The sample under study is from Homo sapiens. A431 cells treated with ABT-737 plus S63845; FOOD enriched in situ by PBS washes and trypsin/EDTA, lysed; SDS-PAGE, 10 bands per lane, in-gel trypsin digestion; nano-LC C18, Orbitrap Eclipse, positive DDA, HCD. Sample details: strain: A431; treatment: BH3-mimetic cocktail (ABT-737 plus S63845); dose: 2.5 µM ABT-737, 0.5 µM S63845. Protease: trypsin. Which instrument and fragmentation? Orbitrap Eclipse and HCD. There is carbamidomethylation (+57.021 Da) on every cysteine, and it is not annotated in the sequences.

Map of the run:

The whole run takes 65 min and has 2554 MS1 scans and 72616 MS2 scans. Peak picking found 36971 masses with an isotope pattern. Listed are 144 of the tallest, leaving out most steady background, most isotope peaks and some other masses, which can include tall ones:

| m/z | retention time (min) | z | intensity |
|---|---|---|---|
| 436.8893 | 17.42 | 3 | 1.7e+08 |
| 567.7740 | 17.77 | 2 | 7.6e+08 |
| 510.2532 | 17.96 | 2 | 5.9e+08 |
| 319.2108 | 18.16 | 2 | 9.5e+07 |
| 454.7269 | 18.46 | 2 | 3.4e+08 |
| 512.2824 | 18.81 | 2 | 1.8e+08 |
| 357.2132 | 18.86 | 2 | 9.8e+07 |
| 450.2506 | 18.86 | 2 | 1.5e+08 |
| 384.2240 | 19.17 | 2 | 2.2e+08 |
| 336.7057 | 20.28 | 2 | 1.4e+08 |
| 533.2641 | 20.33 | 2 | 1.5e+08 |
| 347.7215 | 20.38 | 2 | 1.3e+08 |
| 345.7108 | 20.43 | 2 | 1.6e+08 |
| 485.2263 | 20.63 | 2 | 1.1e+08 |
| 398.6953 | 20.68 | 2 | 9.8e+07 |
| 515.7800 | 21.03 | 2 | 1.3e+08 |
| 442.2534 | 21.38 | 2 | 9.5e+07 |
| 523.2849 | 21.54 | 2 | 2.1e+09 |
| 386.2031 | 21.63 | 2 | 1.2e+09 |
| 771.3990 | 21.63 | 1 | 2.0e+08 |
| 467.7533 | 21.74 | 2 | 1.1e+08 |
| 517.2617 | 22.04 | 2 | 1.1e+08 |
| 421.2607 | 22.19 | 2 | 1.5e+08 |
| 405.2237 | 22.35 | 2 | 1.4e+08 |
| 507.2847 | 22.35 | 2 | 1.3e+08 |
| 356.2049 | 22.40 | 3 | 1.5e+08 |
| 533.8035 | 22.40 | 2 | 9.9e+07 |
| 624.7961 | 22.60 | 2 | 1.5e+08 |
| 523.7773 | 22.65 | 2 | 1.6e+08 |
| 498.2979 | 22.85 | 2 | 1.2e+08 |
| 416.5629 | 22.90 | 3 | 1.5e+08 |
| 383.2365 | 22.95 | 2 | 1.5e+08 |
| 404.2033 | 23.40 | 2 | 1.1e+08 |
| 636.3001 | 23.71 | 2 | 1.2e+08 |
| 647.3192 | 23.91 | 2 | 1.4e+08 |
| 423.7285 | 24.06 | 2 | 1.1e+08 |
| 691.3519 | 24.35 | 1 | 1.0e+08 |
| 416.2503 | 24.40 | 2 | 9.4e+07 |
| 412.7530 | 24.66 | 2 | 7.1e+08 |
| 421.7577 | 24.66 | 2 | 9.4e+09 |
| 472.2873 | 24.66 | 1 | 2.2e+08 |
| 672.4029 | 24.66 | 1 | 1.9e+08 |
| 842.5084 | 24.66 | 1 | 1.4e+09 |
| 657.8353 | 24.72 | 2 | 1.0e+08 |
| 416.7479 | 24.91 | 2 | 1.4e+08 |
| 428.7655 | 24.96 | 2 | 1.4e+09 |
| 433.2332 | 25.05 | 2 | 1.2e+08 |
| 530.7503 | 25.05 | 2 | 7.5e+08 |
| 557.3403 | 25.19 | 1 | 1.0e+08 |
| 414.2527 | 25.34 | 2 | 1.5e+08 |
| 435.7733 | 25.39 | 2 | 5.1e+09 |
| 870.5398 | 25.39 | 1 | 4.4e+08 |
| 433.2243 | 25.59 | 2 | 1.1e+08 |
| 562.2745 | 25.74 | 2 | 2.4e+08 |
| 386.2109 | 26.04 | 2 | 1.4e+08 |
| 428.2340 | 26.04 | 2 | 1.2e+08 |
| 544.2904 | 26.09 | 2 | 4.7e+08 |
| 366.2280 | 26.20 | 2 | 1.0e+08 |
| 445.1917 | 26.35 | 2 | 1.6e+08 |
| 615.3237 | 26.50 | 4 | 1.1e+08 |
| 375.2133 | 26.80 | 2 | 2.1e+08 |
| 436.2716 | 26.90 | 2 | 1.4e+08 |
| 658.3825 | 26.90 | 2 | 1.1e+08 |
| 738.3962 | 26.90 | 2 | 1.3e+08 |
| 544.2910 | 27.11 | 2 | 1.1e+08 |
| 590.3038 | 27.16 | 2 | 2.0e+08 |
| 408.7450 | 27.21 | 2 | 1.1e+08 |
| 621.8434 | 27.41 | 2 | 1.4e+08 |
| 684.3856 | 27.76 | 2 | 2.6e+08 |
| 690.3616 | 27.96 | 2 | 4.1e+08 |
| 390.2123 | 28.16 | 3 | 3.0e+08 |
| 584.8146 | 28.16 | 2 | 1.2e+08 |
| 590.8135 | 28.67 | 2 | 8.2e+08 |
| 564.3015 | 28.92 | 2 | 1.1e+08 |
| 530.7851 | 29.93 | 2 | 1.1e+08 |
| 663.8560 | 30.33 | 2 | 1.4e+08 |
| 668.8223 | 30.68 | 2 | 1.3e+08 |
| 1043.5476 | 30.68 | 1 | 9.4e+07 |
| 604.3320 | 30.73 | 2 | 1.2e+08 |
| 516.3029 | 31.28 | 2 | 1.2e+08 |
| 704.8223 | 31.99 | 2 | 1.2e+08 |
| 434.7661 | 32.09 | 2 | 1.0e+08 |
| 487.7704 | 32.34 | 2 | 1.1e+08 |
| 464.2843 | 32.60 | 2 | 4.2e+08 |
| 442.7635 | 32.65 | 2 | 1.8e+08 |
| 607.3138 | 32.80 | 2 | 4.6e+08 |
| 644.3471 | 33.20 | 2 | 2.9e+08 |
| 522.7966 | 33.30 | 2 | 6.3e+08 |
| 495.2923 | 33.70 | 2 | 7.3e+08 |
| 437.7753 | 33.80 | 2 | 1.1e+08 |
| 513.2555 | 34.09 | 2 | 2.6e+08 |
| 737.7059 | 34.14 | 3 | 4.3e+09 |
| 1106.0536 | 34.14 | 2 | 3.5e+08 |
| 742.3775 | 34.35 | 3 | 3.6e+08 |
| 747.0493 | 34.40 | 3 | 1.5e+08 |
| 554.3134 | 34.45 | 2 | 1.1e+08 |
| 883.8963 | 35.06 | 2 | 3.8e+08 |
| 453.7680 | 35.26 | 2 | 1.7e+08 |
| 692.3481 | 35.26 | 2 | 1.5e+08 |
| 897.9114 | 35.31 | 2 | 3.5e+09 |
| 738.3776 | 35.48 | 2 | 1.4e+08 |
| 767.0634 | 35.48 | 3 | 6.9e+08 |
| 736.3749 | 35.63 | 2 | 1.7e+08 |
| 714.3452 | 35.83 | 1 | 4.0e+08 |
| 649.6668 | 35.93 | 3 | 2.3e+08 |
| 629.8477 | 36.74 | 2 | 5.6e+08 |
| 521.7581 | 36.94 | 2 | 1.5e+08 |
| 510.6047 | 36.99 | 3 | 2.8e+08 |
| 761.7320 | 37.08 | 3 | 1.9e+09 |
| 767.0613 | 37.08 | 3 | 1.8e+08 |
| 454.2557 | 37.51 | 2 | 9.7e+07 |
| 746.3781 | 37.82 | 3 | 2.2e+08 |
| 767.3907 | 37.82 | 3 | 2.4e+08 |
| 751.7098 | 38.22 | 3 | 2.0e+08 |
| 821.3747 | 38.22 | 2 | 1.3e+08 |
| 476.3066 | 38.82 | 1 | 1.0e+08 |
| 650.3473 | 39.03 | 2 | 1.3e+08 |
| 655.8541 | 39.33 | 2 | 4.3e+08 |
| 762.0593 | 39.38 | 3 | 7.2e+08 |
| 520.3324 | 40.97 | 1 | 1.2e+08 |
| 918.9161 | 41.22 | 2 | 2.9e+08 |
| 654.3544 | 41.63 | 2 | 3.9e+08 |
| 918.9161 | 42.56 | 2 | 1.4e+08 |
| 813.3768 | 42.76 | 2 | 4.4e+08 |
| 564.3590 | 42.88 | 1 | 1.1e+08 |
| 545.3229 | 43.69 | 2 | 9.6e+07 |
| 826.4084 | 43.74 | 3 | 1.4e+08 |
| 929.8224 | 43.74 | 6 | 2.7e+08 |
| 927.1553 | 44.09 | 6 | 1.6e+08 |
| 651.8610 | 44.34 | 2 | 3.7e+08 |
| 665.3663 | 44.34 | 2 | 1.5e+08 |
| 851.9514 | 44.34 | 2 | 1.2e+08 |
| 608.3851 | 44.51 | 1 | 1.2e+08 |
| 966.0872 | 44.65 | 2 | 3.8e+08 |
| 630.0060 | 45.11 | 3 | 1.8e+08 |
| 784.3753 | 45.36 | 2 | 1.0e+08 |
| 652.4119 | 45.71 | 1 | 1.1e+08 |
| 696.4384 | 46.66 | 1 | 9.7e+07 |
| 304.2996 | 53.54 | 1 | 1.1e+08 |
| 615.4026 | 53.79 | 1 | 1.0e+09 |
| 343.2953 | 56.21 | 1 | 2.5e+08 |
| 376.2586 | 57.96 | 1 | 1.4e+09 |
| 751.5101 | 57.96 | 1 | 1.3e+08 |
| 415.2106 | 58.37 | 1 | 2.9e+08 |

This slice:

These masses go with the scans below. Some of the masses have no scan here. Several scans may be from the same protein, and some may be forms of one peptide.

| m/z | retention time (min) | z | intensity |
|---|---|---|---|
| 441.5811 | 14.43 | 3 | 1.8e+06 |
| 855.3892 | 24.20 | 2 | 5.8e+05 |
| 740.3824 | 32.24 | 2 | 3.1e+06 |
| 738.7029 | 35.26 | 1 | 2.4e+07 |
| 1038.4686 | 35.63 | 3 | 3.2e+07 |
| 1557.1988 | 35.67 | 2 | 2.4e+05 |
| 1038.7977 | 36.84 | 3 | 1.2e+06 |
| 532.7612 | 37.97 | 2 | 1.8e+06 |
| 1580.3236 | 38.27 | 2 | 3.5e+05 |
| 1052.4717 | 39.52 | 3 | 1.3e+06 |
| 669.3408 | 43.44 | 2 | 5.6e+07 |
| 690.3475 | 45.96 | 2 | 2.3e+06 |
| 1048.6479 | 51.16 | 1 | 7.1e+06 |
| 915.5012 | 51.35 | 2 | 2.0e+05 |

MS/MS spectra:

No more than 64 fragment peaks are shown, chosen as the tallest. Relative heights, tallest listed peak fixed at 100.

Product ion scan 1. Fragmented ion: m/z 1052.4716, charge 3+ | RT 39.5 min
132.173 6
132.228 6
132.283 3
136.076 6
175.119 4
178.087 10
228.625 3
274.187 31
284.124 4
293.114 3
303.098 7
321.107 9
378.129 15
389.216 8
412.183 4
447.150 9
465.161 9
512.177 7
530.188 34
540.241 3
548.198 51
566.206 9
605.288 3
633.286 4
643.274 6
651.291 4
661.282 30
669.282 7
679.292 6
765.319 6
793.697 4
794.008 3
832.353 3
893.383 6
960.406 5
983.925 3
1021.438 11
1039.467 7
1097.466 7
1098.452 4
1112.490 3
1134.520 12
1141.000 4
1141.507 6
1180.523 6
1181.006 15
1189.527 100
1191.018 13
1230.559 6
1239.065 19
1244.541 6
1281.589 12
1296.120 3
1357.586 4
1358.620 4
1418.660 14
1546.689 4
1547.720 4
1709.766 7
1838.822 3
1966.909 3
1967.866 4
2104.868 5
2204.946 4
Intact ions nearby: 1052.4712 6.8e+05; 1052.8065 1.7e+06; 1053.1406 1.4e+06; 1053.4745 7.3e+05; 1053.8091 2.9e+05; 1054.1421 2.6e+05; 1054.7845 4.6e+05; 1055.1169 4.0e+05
Fragment matches:
  1189.527 b11
  548.198 b5-H2O
  274.187 y2
  661.282 b6-H2O
  1239.065 y21^2+
  378.129 b3
  1181.006 y20-NH3^2+
  1418.660 y11
  1281.589 y10
  1134.520 y9
  1021.438 y8
  178.087 a1
  465.161 b4
  566.206 b5
  447.150 b4-H2O
  321.107 b2
  389.216 y3
  1709.766 y13
  1039.467 y17-NH3^2+
  303.098 b2-H2O
  1141.507 y19^2+ M+1
  893.383 y7
  1230.559 y21-NH3^2+
  679.292 b6
  1180.523 y20-H2O^2+
  765.319 y6
  136.076 imm Y
  412.183 int(PGEQ)
  175.119 y1
  1546.689 y12
  1141.000 y19^2+
  284.124 int(PGE)
  605.288 y5
  293.114 a2
  1838.822 y14
  540.241 int(PGEQGA)
  1112.490 y18^2+
Candidates, best first:
#1 [Acetyl]-YDGSTIVPGEQGAEYQHFIQQCTDDVR (0.90)
Protein: Coactosin-like protein (COTL1, Q14019)

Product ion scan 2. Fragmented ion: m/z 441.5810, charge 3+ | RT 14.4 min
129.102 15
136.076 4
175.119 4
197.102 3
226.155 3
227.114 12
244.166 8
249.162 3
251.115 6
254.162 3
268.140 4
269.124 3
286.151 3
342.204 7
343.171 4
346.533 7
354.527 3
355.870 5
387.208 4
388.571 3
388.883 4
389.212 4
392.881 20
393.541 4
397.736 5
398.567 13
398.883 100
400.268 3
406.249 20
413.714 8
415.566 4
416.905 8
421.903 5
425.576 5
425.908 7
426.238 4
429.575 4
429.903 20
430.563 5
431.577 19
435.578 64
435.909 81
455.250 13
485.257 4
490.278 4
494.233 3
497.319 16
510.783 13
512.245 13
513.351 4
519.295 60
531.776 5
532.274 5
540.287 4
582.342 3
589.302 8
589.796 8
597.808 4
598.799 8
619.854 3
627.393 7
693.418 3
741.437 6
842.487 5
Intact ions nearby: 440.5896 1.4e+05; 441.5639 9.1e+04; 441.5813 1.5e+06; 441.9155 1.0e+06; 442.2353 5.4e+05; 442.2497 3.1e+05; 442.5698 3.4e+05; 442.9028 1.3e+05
Fragment matches:
  435.909 p-NH3^3+
  435.578 p-H2O^3+
  519.295 y9^2+
  406.249 y7^2+
  497.319 y4
  129.102 y1-H2O
  512.245 b4
  510.783 y9-NH3^2+
  398.567 y10^3+
  413.714 b7^2+
  244.166 y2
  346.533 y9^3+
  397.736 y7-NH3^2+
  532.274 b9-NH3^2+ M+1
  531.776 b9-NH3^2+
  268.140 b2-H2O
  540.287 b9^2+
  269.124 b2-NH3
  254.162 int(RP)
  286.151 b2
  249.162 y4^2+
  226.155 y2-H2O
  693.418 y6-NH3
  494.233 b4-H2O
  400.268 y3
Candidates, best first:
#1 [Acetyl]-SRPETGRPRPK (0.80)
#2 another sequence or form (0.20)
Protein: Small ribosomal subunit protein eS10 (RPS10, P46783) (or a close relative), if the peptide is right

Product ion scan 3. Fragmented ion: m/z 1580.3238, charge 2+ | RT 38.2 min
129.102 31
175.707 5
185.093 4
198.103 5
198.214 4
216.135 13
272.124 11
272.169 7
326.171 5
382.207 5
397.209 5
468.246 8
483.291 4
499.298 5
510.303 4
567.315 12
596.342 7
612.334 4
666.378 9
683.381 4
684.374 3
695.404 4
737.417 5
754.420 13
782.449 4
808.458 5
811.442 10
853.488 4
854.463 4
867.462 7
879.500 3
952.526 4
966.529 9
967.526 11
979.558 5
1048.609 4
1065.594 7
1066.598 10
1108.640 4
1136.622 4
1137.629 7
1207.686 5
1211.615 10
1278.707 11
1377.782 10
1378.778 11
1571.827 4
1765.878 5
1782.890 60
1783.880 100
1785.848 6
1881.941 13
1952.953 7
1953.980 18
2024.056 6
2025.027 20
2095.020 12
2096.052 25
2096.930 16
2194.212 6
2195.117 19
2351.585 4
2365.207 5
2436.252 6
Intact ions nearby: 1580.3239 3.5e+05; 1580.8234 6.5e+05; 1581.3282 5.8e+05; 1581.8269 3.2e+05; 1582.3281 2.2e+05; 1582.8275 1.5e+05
Fragment matches:
  1783.880 y22 M+1
  1782.890 y22
  1881.941 y23
  754.420 y8
  567.315 int(PVEAAV)
  272.124 b3
  1278.707 b14
  1378.778 b15 M+1
  811.442 y9
  1211.615 y15
  1377.782 b15
  966.529 b10
  468.246 int(PVEAA)
  867.462 b9
  1952.953 y24
  272.169 y2
  596.342 b6
  1065.594 b11
  1207.686 b13
  499.298 y5
  326.171 int(PVE)
  397.209 int(PVEA)
  1765.878 y22-NH3
  382.207 b4-H2O
  1571.827 p-NH3^2+
  1108.640 a12
  185.093 b2
  1136.622 b12
Candidates, best first:
#1 [Acetyl]-AASKPVEAAVVAAAVPSSGSGVGGGGTAGPGTGGLPR (0.90)
Protein: Mitochondrial import receptor subunit TOM70 (TOMM70, O94826)

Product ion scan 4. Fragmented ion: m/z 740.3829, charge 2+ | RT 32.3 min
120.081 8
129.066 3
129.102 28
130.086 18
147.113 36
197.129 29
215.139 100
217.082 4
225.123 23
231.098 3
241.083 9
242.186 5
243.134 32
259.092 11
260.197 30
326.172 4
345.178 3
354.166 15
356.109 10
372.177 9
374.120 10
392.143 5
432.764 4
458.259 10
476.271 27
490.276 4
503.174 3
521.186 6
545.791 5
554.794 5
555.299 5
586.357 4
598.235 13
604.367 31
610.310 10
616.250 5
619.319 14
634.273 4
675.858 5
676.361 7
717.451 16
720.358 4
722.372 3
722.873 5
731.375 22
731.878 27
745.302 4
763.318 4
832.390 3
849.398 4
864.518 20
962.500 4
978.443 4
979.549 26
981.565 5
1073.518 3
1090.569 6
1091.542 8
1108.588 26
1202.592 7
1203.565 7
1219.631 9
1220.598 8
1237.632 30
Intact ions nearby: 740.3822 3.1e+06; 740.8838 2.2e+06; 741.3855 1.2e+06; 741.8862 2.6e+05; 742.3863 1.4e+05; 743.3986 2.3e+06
Fragment matches:
  215.139 a2
  147.113 y1
  243.134 b2
  604.367 y5
  260.197 y2
  1237.632 y10
  129.102 y1-H2O
  731.878 p-H2O^2+ M+1
  476.271 y4
  1108.588 y9
  979.549 y8
  225.123 b2-H2O
  731.375 p-H2O^2+
  864.518 y7
  130.086 y1-NH3
  717.451 y6
  354.166 b3-H2O
  619.319 y10^2+
  598.235 b5-H2O
  259.092 int(EE)
  458.259 y4-H2O
  610.310 y10-H2O^2+
  374.120 int(EED)
  356.109 int(EED-H2O)
  241.083 int(EE-H2O)
  1219.631 y10-H2O
  372.177 b3
  120.081 imm F
  1220.598 y10-NH3
  676.361 y11^2+ M+1
  521.186 int(EEDF)
  1090.569 y9-H2O
  545.791 y9-H2O^2+
  675.858 y11^2+
  242.186 y2-H2O
  555.299 y9^2+ M+1
  554.794 y9^2+
  392.143 int(EDF)
  616.250 b5
  763.318 b6
  745.302 b6-H2O
  217.082 int(SE)
  490.276 y8^2+
  586.357 y5-H2O
  432.764 y7^2+
  1073.518 b9-H2O
  231.098 int(EE-CO)
  345.178 int(KSE)
Candidates, best first:
#1 ELEEDFIKSELK (0.99)
Protein: Coactosin-like protein (COTL1, Q14019)

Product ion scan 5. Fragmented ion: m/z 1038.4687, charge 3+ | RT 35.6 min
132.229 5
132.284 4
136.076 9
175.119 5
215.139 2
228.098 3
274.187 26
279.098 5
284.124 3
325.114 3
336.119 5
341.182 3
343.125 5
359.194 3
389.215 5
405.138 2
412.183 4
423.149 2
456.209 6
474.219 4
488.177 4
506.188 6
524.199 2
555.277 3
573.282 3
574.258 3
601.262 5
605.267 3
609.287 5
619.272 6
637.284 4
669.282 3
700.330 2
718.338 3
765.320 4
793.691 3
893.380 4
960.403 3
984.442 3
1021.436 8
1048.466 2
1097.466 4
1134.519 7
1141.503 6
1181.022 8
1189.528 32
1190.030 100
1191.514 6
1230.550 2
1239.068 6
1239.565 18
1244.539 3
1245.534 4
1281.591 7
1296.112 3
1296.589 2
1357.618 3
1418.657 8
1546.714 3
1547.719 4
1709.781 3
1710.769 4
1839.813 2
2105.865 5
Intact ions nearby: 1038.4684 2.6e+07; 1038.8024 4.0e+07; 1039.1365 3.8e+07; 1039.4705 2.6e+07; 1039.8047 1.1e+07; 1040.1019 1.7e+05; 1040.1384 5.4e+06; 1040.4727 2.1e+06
Relative to scan 1, this peptide measures about 42.01 Da lighter. The peaks in common include that scan's y7, y8, y9, y10, y11, y12, y13 and y21^2+. Moved by the same mass: scan 1's b2 to 279.098, b3 to 336.119, b4 to 423.149, b5 to 524.199, b6 to 637.284.
Fragment matches:
  1189.528 y20^2+
  274.187 y2
  136.076 imm Y
  1418.657 y11
  1181.022 y20-NH3^2+
  1021.436 y8
  1281.591 y10
  1134.519 y9
  506.188 b5-H2O
  619.272 b6-H2O
  1239.068 y21^2+
  175.119 y1
  279.098 b2
  336.119 b3
  389.215 y3
  609.287 a6
  893.380 y7
  637.284 b6
  1547.719 y12 M+1
  412.183 int(PGEQ)
  765.320 y6
  718.338 b7-H2O
  1709.781 y13
  284.124 int(PGE)
  359.194 int(GSTI)
  1546.714 y12
  524.199 b5
  215.139 int(TI)
  405.138 b4-H2O
  1296.589 b23-H2O^2+
  423.149 b4
  1230.550 y21-NH3^2+
Candidates, best first:
#1 YDGSTIVPGEQGAEYQHFIQQCTDDVR (0.99)
Protein: Coactosin-like protein (COTL1, Q14019)

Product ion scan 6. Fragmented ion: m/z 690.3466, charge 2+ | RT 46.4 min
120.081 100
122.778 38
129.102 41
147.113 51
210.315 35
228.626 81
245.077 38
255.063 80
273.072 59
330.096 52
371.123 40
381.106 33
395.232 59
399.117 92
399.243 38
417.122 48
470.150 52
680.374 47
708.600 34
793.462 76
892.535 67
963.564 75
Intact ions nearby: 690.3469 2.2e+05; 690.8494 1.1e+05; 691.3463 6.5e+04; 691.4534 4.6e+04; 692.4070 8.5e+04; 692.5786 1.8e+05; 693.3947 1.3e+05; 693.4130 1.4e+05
Fragment matches:
  120.081 imm F
  399.117 b4-H2O
  255.063 b2-H2O
  793.462 y6
  963.564 y8
  892.535 y7
  395.232 y3
  273.072 b2
  330.096 b3
  470.150 b5-H2O
  147.113 y1
  417.122 b4
  680.374 y5
  129.102 y1-H2O
  399.243 int(VIW)
  245.077 a2
Candidates, best first:
#1 [Acetyl]-DDGSAVIWVTFK (0.90)
Protein: Coactosin-like protein (COTL1, Q14019)

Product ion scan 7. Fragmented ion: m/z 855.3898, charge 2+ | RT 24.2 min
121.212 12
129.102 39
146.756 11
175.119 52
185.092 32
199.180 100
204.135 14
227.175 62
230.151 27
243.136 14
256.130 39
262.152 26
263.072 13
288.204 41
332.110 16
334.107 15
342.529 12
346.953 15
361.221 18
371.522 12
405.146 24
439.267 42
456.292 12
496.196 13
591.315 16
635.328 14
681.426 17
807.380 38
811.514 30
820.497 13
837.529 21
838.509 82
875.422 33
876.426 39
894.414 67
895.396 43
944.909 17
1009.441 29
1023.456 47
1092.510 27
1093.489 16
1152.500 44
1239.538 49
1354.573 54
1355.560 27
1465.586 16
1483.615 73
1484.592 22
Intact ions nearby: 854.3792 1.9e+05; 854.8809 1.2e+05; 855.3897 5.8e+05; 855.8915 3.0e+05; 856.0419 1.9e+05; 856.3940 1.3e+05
Fragment matches:
  199.180 a2
  1483.615 y13
  894.414 y8
  227.175 b2
  1354.573 y12
  175.119 y1
  1239.538 y11
  1023.456 y9
  1152.500 y10
  807.380 y7
  262.152 y2
  361.221 y3
  1465.586 y13-H2O
  332.110 int(EDS)
  591.315 y5
  243.136 int(LE)
Candidates, best first:
#1 LLEDSEESSEETVSR (0.99)
Protein: Pre-mRNA-splicing factor ATP-dependent RNA helicase DHX16 (DHX16, O60231)

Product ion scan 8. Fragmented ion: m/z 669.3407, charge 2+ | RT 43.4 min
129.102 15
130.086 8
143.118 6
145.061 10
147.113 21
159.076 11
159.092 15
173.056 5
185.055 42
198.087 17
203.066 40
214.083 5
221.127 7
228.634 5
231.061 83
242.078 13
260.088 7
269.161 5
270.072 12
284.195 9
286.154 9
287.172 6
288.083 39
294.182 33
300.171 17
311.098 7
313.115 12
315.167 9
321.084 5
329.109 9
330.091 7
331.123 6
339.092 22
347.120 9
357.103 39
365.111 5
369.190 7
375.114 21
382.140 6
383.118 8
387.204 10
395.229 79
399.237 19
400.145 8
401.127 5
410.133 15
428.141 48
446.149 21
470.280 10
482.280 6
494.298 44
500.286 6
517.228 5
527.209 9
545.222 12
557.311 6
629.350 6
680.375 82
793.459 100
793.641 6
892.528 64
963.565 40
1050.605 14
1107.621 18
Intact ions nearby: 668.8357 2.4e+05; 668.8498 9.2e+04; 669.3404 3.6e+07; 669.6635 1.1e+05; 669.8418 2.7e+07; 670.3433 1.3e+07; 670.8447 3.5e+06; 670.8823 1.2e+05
Relative to scan 6, the neutral mass is about 42.01 Da lighter. Shared peaks include scan 6's y1, y3, y5, y6, y7 and y8. Moved by the same mass: that scan's b2 to 231.061, b3 to 288.083, b4 to 375.114.
Fragment matches:
  793.459 y6
  231.061 b2
  680.375 y5
  395.229 y3
  892.528 y7
  428.141 b5-H2O
  494.298 y4
  963.565 y8
  203.066 a2
  357.103 b4-H2O
  288.083 b3
  294.182 y2
  375.114 b4
  446.149 b5
  147.113 y1
  399.237 int(VIW)
  1107.621 y10
  300.171 int(IW)
  159.092 imm W
  129.102 y1-H2O
  1050.605 y9
  545.222 b6
  270.072 b3-H2O
  159.076 int(SA)
  387.204 int(WVT)
  145.061 int(GS)
  470.280 int(AVIW)
  527.209 b6-H2O
  286.154 int(WV)
  315.167 int(GSAV)
  347.120 a4
  284.195 int(AVI)
  130.086 y1-NH3
  260.088 a3
  369.190 int(WVT-H2O)
  500.286 int(IWVT)
  331.123 int(DGSA)
  173.056 int(DG)
  517.228 a6
Candidates, best first:
#1 DDGSAVIWVTFK (0.99)
Protein: Coactosin-like protein (COTL1, Q14019)

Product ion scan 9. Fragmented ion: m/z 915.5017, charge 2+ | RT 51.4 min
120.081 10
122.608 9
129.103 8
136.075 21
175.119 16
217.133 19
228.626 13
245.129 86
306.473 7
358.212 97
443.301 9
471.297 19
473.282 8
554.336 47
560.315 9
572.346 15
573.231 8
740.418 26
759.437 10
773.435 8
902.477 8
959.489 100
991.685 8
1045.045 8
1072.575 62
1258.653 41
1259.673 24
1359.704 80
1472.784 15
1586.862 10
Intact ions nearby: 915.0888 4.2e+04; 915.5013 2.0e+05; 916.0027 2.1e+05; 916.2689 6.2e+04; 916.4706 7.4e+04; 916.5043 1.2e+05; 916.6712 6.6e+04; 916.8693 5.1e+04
Fragment matches:
  959.489 y9
  358.212 b3
  245.129 b2
  1359.704 y12
  1072.575 y10
  554.336 b5-H2O
  1258.653 y11
  740.418 b6-H2O
  217.133 a2
  471.297 b4
  175.119 y1
  572.346 b5
  1472.784 y13
  120.081 imm F
  443.301 a4
  560.315 y5
  473.282 y4
  902.477 y8
  773.435 y7
Candidates, best first:
#1 [Delta:H(2)C(2)]-FALITWIGENVSGLQR (0.90)
Protein: Coactosin-like protein (COTL1, Q14019)

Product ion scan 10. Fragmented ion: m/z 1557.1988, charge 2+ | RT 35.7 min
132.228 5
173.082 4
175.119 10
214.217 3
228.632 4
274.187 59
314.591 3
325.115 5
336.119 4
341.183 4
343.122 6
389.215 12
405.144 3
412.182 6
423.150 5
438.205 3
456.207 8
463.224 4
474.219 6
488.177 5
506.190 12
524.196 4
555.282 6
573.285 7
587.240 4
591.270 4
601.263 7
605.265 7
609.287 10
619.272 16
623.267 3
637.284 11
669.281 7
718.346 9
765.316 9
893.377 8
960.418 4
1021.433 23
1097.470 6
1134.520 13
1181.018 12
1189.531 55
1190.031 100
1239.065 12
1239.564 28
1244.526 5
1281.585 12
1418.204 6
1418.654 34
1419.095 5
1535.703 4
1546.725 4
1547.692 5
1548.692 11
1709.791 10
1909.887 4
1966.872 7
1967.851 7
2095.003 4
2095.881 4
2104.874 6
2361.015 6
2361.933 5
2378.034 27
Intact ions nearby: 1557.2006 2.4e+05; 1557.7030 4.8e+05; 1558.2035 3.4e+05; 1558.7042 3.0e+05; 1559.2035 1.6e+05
Same neutral mass as scan 5, at another charge and at about the same time. Recurring here: that scan's y8, y9, y10, y11, y12, y13, y20^2+ and y21^2+.
Fragment matches:
  1190.031 y20^2+ M+1
  274.187 y2
  1189.531 y20^2+
  1418.654 y11
  1239.564 y21^2+ M+1
  2378.034 y20
  1021.433 y8
  619.272 b6-H2O
  1134.520 y9
  1281.585 y10
  1239.065 y21^2+
  1181.018 y20-NH3^2+
  506.190 b5-H2O
  389.215 y3
  637.284 b6
  1548.692 p-NH3^2+
  175.119 y1
  609.287 a6
  1709.791 y13
  718.346 b7-H2O
  765.316 y6
  893.377 y7
  1966.872 y16
  2361.015 y20-NH3
  412.182 int(PGEQ)
  423.150 b4
  1546.725 y12
  524.196 b5
  336.119 b3
  1909.887 y15
  405.144 b4-H2O
Candidates, best first:
#1 YDGSTIVPGEQGAEYQHFIQQCTDDVR (0.99)
Protein: Coactosin-like protein (COTL1, Q14019)

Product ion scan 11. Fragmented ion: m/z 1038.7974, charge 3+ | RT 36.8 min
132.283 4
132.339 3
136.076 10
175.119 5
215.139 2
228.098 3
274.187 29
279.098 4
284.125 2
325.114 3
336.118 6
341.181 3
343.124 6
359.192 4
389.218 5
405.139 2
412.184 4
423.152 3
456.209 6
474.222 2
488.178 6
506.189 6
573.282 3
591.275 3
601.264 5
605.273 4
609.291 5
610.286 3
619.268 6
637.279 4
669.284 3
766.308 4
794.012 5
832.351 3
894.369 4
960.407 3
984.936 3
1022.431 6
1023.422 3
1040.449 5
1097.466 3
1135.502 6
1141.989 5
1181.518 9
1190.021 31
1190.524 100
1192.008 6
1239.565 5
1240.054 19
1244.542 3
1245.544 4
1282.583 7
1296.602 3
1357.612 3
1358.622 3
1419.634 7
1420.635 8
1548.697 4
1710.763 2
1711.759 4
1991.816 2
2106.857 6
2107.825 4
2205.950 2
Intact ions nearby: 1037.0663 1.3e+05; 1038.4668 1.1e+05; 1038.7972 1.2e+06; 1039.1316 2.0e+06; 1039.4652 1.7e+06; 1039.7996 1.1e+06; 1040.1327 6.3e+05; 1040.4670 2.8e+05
Compared with scan 5, this peptide measures about 0.99 Da heavier. Recurring here: scan 5's b2, b3, b4, b6, y1, y2 and y3. Shifted by that mass: scan 5's y7 to 894.369, y8 to 1022.431, y9 to 1135.502, y10 to 1282.583, y11 to 1419.634.
Fragment matches:
  1190.021 y20^2+
  274.187 y2
  136.076 imm Y
  1181.518 y20-NH3^2+
  1420.635 y11 M+1
  1282.583 y10
  1419.634 y11
  1022.431 y8
  1135.502 y9
  619.268 b6-H2O
  506.189 b5-H2O
  336.118 b3
  175.119 y1
  609.291 a6
  389.218 y3
  1239.565 y21^2+
  279.098 b2
  1711.759 y13 M+1
  894.369 y7
  637.279 b6
  412.184 int(PGEQ)
  359.192 int(GSTI)
  423.152 b4
  284.125 int(PGE)
  405.139 b4-H2O
  1710.763 y13
Candidates, best first:
#1 YDGSTIVPGEQGAEYQHFIQQ[Deamidated]CTDDVR (0.60)
#2 another sequence or form (0.40)
Protein: Coactosin-like protein (COTL1, Q14019), if the peptide is right

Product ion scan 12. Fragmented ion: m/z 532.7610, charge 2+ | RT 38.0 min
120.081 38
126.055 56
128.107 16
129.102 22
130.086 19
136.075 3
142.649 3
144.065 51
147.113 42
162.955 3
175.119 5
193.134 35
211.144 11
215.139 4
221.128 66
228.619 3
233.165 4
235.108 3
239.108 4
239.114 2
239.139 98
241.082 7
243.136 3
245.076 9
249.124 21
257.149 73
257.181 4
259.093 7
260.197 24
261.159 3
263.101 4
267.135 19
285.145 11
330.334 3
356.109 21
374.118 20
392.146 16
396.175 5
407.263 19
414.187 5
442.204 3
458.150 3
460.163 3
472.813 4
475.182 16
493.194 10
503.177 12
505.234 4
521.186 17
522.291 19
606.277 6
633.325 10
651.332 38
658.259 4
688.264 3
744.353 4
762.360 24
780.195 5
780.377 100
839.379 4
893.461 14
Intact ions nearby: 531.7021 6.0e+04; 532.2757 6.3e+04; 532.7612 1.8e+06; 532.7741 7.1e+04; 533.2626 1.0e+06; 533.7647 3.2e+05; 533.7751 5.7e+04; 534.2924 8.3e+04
Fragment matches:
  780.377 y6
  257.149 a2
  144.065 a1
  147.113 y1
  651.332 y5
  120.081 imm F
  260.197 y2
  762.360 y6-H2O
  129.102 y1-H2O
  356.109 int(EED-H2O)
  374.118 int(EED)
  522.291 y4
  130.086 y1-NH3
  407.263 y3
  267.135 b2-H2O
  521.186 int(EEDF)
  392.146 int(EDF)
  893.461 y7
  285.145 b2
  633.325 y5-H2O
  245.076 int(ED)
  241.082 int(EE-H2O)
  259.093 int(EE)
  396.175 b3-H2O
  414.187 b3
  215.139 int(LE-CO)
  233.165 int(FI-CO)
  263.101 int(DF)
  658.259 b5
  235.108 int(DF-CO)
  261.159 int(FI)
  243.136 int(LE)
Candidates, best first:
#1 [Acetyl]-ELEEDFIK (0.80)
#2 another sequence or form (0.20)
Protein: Coactosin-like protein (COTL1, Q14019), if the peptide is right

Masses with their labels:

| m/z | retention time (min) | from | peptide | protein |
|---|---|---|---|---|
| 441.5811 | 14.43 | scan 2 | [Acetyl]-SRPETGRPRPK (uncertain) | RPS10 (or a close relative), if the peptide is right |
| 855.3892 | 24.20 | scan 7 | LLEDSEESSEETVSR | DHX16 |
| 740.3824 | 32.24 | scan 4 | ELEEDFIKSELK | COTL1 |
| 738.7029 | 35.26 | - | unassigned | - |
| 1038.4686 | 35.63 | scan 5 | YDGSTIVPGEQGAEYQHFIQQCTDDVR | COTL1 |
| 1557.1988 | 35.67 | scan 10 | YDGSTIVPGEQGAEYQHFIQQCTDDVR | COTL1 |
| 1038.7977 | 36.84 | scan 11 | YDGSTIVPGEQGAEYQHFIQQ[Deamidated]CTDDVR (uncertain) | COTL1, if the peptide is right |
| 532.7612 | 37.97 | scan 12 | [Acetyl]-ELEEDFIK (uncertain) | COTL1, if the peptide is right |
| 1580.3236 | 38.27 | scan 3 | [Acetyl]-AASKPVEAAVVAAAVPSSGSGVGGGGTAGPGTGGLPR | TOMM70 |
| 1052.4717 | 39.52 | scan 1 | [Acetyl]-YDGSTIVPGEQGAEYQHFIQQCTDDVR | COTL1 |
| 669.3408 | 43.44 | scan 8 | DDGSAVIWVTFK | COTL1 |
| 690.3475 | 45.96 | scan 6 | [Acetyl]-DDGSAVIWVTFK | COTL1 |
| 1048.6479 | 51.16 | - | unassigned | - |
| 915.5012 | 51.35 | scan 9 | [Delta:H(2)C(2)]-FALITWIGENVSGLQR | COTL1 |

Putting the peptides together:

- Scans 1, 4, 5, 6, 8, 9 and 10: 4 peptides of Coactosin-like protein (COTL1, Q14019). These scans cover residues 19-57, 76-91 and 119-130 of its 142 residues. Scans 11 and 12 may belong here too.